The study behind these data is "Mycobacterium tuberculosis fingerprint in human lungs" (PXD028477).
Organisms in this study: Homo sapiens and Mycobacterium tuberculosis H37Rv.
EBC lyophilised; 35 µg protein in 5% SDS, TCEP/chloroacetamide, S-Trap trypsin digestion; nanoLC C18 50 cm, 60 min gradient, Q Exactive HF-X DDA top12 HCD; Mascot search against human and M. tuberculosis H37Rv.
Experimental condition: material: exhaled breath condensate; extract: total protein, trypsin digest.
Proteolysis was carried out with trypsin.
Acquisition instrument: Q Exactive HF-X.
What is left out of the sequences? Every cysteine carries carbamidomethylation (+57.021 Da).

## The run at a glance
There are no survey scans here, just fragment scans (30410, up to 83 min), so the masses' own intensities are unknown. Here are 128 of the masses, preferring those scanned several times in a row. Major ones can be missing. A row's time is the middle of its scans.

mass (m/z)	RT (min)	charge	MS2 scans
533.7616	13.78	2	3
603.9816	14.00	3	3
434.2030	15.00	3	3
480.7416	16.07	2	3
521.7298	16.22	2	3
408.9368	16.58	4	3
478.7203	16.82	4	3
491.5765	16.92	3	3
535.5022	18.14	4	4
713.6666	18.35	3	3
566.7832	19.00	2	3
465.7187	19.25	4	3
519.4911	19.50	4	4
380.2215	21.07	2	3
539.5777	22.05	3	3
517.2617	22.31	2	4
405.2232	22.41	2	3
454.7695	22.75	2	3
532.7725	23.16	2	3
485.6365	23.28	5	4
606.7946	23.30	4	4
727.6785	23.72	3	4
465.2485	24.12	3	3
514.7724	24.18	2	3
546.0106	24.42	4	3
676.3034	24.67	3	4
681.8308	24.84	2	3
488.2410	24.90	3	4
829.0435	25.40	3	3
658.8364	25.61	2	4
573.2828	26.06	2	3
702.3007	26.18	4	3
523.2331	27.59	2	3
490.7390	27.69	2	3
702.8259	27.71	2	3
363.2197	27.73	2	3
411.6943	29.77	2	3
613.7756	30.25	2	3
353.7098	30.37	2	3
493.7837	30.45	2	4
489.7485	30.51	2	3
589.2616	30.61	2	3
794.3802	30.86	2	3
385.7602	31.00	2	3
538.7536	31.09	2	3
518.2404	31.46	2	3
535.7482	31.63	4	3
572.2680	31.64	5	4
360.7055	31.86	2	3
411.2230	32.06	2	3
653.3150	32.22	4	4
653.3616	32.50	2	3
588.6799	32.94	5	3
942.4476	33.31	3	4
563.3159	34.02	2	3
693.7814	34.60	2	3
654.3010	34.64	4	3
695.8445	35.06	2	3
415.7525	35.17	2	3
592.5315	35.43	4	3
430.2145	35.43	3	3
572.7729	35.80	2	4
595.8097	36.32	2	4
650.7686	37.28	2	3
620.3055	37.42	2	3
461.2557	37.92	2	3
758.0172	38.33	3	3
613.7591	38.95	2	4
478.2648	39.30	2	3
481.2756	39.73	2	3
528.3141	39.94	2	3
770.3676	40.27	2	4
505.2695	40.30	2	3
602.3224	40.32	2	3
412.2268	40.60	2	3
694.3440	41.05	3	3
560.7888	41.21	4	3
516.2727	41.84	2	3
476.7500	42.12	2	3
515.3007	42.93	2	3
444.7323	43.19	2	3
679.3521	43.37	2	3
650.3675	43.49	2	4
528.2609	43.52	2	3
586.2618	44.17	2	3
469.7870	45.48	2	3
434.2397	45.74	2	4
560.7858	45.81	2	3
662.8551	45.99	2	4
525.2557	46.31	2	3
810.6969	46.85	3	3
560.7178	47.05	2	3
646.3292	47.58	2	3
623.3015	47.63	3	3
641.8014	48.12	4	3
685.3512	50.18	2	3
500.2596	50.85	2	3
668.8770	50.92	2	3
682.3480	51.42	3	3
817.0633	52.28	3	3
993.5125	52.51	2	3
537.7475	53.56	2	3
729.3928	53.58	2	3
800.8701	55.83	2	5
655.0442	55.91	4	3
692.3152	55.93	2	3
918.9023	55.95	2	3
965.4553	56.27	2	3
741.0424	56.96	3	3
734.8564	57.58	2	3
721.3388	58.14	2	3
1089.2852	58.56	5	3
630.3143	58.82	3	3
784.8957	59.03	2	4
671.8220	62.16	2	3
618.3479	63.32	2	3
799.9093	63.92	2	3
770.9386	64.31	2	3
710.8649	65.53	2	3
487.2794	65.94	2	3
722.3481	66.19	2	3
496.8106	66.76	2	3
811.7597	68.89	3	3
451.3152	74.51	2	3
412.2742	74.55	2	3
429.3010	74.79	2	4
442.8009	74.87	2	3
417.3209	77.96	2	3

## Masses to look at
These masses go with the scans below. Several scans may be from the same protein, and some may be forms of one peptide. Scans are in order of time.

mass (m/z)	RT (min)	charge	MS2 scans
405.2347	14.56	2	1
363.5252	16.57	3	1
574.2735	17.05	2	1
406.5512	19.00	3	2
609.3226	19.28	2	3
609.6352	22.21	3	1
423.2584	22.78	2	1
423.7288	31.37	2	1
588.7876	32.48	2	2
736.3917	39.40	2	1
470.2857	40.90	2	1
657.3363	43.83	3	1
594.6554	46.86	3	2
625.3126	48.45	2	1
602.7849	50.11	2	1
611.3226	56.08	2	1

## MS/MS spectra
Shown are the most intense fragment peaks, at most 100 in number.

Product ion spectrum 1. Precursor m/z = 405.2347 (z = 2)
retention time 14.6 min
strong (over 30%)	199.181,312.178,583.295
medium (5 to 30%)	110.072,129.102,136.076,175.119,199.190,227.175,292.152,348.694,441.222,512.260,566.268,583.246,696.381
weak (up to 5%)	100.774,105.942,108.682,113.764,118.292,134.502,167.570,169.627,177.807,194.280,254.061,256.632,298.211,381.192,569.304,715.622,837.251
Annotation: 175.119: y1, 312.178: y2, 441.222: y3, 512.260: y4, 256.632: y4^2, 583.295: y5, 292.152: y5^2, 696.381: y6, 348.694: y6^2, 227.175: b2, 298.211: b3, 566.268: y5-17, 199.181: a2, 110.072: Imm-H
Rank 1: LLAAEHR - secure

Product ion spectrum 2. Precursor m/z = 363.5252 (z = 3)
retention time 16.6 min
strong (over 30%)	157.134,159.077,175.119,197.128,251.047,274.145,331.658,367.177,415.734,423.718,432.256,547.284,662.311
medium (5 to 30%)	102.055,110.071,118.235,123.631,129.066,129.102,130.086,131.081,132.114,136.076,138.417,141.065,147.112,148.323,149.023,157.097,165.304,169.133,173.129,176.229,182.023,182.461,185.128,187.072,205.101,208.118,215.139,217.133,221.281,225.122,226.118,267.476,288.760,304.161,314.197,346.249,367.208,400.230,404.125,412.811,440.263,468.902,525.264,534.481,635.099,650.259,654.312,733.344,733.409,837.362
Annotation: 175.119: y1, 304.161: y2, 432.256: y3, 547.284: y4, 274.145: y4^2, 662.311: y5, 331.658: y5^2, 733.344: y6, 367.177: y6^2, 423.718: y7^2, 208.118: y3-17^2, 225.122: b2-18, 102.055: a1, 215.139: a2
Rank 1: ELLADDKER - secure

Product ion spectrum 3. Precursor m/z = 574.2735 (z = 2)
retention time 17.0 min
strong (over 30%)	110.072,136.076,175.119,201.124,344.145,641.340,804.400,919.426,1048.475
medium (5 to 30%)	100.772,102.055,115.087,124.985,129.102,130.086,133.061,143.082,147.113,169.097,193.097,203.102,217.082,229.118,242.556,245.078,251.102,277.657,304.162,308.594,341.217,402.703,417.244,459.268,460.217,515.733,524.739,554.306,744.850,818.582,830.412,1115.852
Annotation: 175.119: y1, 304.162: y2, 417.244: y3, 554.306: y4, 277.657: y4^2, 641.340: y5, 804.400: y6, 402.703: y6^2, 919.426: y7, 460.217: y7^2, 1048.475: y8, 524.739: y8^2, 229.118: b2, 344.145: b3, 515.733: y8-18^2, 201.124: a2, 217.082: ED-28 internal, 245.078: ED internal, 251.102: YS internal, 102.055: Imm-E, 110.072: Imm-H, 136.076: Imm-Y
Rank 1: VEDYSHIER - secure

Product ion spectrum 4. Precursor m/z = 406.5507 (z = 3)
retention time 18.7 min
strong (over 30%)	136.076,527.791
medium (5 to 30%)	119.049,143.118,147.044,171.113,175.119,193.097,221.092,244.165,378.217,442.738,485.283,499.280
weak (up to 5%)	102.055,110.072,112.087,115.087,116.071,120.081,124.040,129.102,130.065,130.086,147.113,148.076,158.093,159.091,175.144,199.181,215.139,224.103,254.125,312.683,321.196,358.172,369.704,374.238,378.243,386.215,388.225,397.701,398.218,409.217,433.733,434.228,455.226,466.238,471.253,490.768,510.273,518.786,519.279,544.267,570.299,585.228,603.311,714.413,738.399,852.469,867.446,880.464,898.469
Annotation: 175.119: y1, 485.283: y5, 321.196: y6^2, 378.217: y7^2, 442.738: y8^2, 499.280: y9^2, 527.791: y10^2, 221.092: b2, 158.093: y1-17, 312.683: y6-17^2, 738.399: y7-17, 369.704: y7-17^2, 867.446: y8-17, 433.733: y8-18^2, 434.228: y8-17^2, 490.768: y9-17^2, 518.786: y10-18^2, 519.279: y10-17^2, 193.097: a2, 143.118: GL-28 internal, 171.113: GL internal, 102.055: Imm-E, 112.087: Imm-R-17, 136.076: Imm-Y
Rank 1: YGLENRPGGVR - secure

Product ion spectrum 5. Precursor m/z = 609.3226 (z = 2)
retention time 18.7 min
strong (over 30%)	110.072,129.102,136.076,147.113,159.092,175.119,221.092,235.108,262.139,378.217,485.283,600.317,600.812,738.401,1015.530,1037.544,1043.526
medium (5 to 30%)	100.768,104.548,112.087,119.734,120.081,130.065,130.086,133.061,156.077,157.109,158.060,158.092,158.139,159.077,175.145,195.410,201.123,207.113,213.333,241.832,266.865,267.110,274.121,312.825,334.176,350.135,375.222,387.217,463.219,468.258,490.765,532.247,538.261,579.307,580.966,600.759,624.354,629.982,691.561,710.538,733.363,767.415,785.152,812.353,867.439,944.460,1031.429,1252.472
Same neutral mass as scan 4, at another charge and at about the same time. Shared peaks include scan 4's b2, y1, y5 and y7^2.
Annotation: 175.119: y1, 485.283: y5, 378.217: y7^2, 221.092: b2, 334.176: b3, 463.219: b4, 733.363: b6, 944.460: b9, 1043.526: b10, 157.109: y1-18, 158.092: y1-17, 468.258: y5-17, 624.354: y6-17, 738.401: y7-17, 867.439: y8-17, 490.765: y9-17^2, 1037.544: y10-17, 1015.530: a10, 600.317: parent-18^2, 600.812: parent-17^2, 112.087: Imm-R-17, 136.076: Imm-Y
Rank 1: YGLENRPGGVR - secure

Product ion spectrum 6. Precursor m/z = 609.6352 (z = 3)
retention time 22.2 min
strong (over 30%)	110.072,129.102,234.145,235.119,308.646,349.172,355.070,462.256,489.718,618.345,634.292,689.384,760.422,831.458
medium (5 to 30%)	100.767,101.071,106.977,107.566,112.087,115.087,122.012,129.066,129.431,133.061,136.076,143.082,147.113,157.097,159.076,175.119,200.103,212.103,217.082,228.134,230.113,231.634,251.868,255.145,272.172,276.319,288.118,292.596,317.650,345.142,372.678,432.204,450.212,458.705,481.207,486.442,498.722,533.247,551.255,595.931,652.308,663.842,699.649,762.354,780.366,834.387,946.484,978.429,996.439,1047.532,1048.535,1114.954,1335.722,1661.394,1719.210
Annotation: 147.113: y1, 234.145: y2, 349.172: y3, 462.256: y4, 231.634: y4^2, 618.345: y6, 689.384: y7, 760.422: y8, 831.458: y9, 946.484: y10, 1047.532: y11, 235.119: b2, 450.212: b5, 551.255: b6, 652.308: b7, 780.366: b8, 996.439: b10, 498.722: b10^2, 129.102: y1-18, 432.204: b5-18, 533.247: b6-18, 634.292: b7-18, 317.650: b7-18^2, 762.354: b8-18, 978.429: b10-18, 489.718: b10-18^2, 115.087: AA-28 internal, 129.066: AG internal, 143.082: AA internal, 157.097: GV internal, 159.076: GT internal, 200.103: AAG internal, 212.103: PGG internal, 217.082: TD internal, 228.134: AGV internal, 230.113: TQ internal, 288.118: TDA internal, 345.142: QTD internal, 101.071: Imm-Q, 110.072: Imm-H, 1048.535: y11 iso1
Rank 1: HPGGTTTQTDAAAGVLDSK - secure

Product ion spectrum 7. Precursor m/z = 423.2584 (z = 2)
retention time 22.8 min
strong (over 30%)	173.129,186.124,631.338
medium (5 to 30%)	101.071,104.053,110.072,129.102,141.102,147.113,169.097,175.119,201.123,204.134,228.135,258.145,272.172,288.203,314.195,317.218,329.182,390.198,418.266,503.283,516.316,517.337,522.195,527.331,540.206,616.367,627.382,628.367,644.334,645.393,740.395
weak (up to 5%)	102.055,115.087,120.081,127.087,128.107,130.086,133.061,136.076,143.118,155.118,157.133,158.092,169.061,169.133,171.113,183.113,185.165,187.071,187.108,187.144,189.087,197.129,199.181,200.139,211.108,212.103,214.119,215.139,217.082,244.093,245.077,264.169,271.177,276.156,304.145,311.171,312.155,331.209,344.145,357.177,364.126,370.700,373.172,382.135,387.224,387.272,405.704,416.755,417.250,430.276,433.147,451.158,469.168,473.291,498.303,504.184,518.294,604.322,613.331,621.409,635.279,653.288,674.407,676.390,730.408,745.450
Annotation: 147.113: y1, 204.134: y2, 317.218: y3, 418.266: y4, 517.337: y5, 645.393: y6, 201.123: b2, 329.182: b3, 129.102: y1-18, 130.086: y1-17, 186.124: y2-18, 187.108: y2-17, 627.382: y6-18, 628.367: y6-17, 314.195: y6-18^2, 183.113: b2-18, 311.171: b3-18, 312.155: b3-17, 173.129: a2, 101.071: Imm-Q
Rank 1: TVQVTLGK - secure

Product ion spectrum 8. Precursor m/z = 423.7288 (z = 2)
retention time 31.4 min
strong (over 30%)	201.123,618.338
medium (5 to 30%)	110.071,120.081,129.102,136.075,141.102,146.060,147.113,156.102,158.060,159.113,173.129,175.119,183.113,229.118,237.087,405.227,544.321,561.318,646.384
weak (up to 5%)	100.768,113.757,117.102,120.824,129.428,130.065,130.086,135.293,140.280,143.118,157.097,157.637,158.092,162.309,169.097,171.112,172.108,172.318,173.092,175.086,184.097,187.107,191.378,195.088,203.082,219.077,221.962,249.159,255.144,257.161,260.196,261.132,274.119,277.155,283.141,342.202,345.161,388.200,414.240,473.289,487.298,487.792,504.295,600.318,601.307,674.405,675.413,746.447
Annotation: 175.119: y1, 405.227: y3, 504.295: y4, 561.318: y5, 618.338: y6, 229.118: b2, 158.092: y1-17, 257.161: y2-17, 388.200: y3-17, 601.307: y6-17, 201.123: a2, 129.102: GV-28 internal, 143.118: IG-28 internal, 157.097: GV internal, 171.112: IG internal, 345.161: GGVM internal
Rank 1: DIGGVMVR - probable

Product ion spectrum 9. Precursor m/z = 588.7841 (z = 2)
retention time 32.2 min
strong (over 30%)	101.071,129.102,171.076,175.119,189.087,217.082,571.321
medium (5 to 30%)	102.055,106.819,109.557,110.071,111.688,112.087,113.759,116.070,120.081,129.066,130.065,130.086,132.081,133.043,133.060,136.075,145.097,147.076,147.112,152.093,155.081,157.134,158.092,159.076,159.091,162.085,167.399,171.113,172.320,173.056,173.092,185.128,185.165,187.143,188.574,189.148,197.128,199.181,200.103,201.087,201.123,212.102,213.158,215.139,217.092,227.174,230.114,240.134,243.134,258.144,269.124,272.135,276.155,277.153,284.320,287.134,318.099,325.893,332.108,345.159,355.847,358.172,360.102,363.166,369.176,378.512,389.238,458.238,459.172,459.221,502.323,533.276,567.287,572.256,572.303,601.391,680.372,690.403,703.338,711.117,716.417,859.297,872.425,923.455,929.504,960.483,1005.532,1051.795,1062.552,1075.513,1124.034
Annotation: 147.112: y1, 276.155: y2, 389.238: y3, 502.323: y4, 601.391: y5, 716.417: y6, 960.483: y8, 1075.513: y9, 217.082: b2, 332.108: b3, 129.102: y1-18, 130.086: y1-17, 258.144: y2-18, 189.087: a2, 102.055: Imm-E
Rank 1: TDDEDVLLEK - secure

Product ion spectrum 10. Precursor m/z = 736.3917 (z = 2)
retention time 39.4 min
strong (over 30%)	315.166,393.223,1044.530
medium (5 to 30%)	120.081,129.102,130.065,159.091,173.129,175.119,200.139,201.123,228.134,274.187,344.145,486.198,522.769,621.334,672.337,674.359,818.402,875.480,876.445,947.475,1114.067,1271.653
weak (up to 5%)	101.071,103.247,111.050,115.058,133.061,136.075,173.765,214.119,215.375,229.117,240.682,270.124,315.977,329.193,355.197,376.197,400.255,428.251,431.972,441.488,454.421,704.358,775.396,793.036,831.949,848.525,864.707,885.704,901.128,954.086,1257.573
Annotation: 175.119: y1, 274.187: y2, 704.358: y6, 775.396: y7, 876.445: y8, 947.475: y9, 1044.530: y10, 522.769: y10^2, 1271.653: y12, 201.123: b2, 315.166: b3, 428.251: b4, 173.129: a2, 400.255: a4, 200.139: NL-28 internal, 214.119: VN internal, 228.134: NL internal
Rank 1: TVNLPATATVDDVR - secure

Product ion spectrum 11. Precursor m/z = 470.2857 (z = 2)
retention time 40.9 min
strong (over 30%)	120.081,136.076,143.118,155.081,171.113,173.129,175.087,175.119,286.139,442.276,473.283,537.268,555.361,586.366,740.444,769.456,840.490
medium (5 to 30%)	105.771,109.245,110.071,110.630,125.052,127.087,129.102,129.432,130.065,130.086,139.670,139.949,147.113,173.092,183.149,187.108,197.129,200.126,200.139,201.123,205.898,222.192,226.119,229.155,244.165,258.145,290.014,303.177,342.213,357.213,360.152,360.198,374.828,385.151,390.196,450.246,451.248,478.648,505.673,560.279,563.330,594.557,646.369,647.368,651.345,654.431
Annotation: 175.119: y1, 442.276: y4, 555.361: y5, 654.431: y6, 769.456: y7, 840.490: y8, 171.113: b2, 286.139: b3, 143.118: a2, 258.145: a3
Rank 1: VADVLGPLR - secure

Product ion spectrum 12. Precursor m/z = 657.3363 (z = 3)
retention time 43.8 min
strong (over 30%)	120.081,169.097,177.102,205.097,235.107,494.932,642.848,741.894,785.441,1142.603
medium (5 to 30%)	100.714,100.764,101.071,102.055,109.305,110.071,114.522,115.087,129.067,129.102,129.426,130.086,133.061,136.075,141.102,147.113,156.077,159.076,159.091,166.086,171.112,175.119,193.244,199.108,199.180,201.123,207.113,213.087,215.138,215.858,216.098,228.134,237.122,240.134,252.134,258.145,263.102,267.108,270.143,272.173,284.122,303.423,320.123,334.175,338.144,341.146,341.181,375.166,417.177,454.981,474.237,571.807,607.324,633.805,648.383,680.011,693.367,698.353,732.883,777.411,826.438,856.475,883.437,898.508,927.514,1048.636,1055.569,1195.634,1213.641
Annotation: 175.119: y1, 648.383: y6, 785.441: y7, 856.475: y8, 927.514: y9, 1055.569: y11, 1142.603: y12, 571.807: y12^2, 1213.641: y13, 607.324: y13^2, 642.848: y14^2, 693.367: y15^2, 741.894: y16^2, 777.411: y17^2, 205.097: b2, 320.123: b3, 417.177: b4, 1195.634: y13-18, 732.883: y16-18^2, 177.102: a2, 101.071: GA-28 internal, 129.067: GA internal, 141.102: PA-28 internal, 159.076: AS internal, 169.097: PA internal, 171.112: VA internal, 199.108: PT internal, 213.087: DP internal, 216.098: ASG internal, 228.134: GVA internal, 235.107: FD-28 internal, 252.134: APT-18 internal, 263.102: FD internal, 270.143: APT internal, 284.122: DPA internal, 341.181: APTA internal, 110.071: Imm-H, 120.081: Imm-F
Rank 1: GFDPAPTAASGAAAHGVAVFR - secure

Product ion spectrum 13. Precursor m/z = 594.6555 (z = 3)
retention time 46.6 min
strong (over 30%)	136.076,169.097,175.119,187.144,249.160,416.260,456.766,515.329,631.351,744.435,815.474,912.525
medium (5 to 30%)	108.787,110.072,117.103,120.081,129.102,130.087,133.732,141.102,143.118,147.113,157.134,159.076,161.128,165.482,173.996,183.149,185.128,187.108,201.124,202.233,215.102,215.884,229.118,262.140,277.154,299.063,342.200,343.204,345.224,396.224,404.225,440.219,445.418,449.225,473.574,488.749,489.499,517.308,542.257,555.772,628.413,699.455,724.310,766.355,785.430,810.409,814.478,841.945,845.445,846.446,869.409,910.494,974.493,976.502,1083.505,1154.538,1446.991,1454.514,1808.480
Annotation: 175.119: y1, 345.224: y3, 416.260: y4, 515.329: y5, 628.413: y6, 699.455: y7, 814.478: y8, 841.945: y16^2, 215.102: b2, 810.409: b7, 449.225: b8^2, 1083.505: b10, 542.257: b10^2, 1154.538: b11, 440.219: b8-18^2, 187.108: a2
Rank 1: VDDRPINSADALVAAVR - secure

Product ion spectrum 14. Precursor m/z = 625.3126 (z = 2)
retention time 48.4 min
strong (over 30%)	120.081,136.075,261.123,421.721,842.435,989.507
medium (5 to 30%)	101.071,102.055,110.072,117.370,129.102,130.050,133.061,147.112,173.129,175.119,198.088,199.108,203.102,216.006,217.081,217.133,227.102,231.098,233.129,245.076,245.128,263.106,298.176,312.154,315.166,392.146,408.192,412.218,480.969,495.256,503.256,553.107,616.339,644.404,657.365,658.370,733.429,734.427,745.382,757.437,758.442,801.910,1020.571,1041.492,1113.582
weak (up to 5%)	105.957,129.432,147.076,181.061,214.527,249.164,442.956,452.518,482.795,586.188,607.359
Annotation: 175.119: y1, 503.256: y5, 616.339: y6, 745.382: y7, 842.435: y8, 421.721: y8^2, 989.507: y9, 495.256: y9^2, 261.123: b2, 408.192: b3, 233.129: a2, 199.108: PE-28 internal, 217.133: PF-28 internal, 227.102: PE internal, 245.128: PF internal, 102.055: Imm-E, 120.081: Imm-F, 136.075: Imm-Y
Rank 1: YPFPELGEAAR - secure

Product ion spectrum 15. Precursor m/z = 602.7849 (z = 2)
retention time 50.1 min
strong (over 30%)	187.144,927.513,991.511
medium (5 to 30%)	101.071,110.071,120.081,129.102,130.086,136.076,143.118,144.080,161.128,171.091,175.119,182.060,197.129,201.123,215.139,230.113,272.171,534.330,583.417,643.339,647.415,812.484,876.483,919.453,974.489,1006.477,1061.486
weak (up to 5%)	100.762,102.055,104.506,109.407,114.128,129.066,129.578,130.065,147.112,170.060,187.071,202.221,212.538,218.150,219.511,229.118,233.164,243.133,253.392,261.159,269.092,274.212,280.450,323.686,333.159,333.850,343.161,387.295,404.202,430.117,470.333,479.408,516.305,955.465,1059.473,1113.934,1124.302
Annotation: nothing assigned
Rank 1: no confident match

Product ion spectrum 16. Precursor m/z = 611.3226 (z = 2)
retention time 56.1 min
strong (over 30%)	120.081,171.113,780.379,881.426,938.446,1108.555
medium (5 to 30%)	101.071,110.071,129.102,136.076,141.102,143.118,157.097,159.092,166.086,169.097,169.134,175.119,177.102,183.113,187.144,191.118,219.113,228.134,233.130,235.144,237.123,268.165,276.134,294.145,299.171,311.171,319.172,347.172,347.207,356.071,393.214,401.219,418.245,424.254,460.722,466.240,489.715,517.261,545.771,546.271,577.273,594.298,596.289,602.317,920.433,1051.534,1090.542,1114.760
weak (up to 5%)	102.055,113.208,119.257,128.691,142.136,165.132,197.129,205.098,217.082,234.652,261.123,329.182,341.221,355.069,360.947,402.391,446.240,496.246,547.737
Annotation: 175.119: y1, 319.172: y3, 466.240: y4, 594.298: y5, 780.379: y6, 881.426: y7, 938.446: y8, 1051.534: y9, 1108.555: y10, 171.113: b2, 341.221: b4, 577.273: y5-17, 920.433: y8-18, 460.722: y8-18^2, 517.261: y9-18^2, 1090.542: y10-18, 545.771: y10-18^2, 546.271: y10-17^2, 424.254: b5-18, 143.118: a2, 602.317: parent-18^2, 177.102: FG-28 internal, 205.098: FG internal, 228.134: GLG internal, 276.134: QF internal, 329.182: GLGT internal, 101.071: Imm-Q, 120.081: Imm-F, 159.092: Imm-W
Rank 1: IGLGTWQFGSR - secure

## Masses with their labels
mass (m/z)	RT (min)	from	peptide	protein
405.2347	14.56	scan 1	LLAAEHR	trpE
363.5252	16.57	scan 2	ELLADDKER	trpE
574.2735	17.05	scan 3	VEDYSHIER	trpE
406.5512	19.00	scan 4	YGLENRPGGVR	Rv2298
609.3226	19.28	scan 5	YGLENRPGGVR	Rv2298
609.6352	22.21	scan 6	HPGGTTTQTDAAAGVLDSK	espG1
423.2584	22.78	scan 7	TVQVTLGK	pepD
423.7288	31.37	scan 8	DIGGVMVR	espG1
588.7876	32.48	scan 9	TDDEDVLLEK	trpE
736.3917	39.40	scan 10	TVNLPATATVDDVR	nrdZ
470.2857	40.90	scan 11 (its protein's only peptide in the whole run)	VADVLGPLR	vapB45 (rests on one peptide)
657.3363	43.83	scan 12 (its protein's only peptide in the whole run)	GFDPAPTAASGAAAHGVAVFR	mmsB (rests on one peptide)
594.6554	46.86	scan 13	VDDRPINSADALVAAVR	pepD
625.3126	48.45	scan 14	YPFPELGEAAR	nrdZ
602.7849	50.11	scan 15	not assigned	-
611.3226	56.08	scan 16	IGLGTWQFGSR	Rv2298

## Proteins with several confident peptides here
- Scans 1, 2, 3 and 9: 4 peptides of Anthranilate synthase component 1 (trpE, P9WFX3). These scans cover residues 16-22, 331-349 and 374-382 of its 516 residues.
- Scans 4, 5 and 16: 2 peptides of Uncharacterized oxidoreductase Rv2298 (Rv2298, P9WQA7). These scans cover residues 15-25 and 209-219 of its 323 residues.
- Scans 6 and 8: 2 peptides of ESX-1 secretion-associated protein EspG1 (espG1, P96210). These scans cover residues 103-110 and 208-226 of its 283 residues.
- Scans 7 and 13: 2 peptides of Serine protease PepD (pepD, O53896). These scans cover residues 417-433 and 454-461 of its 464 residues.
- Scans 10 and 14: 2 peptides of Vitamin B12-dependent ribonucleoside-diphosphate reductase (nrdZ, P9WH77). These scans cover residues 443-453 and 639-652 of its 706 residues.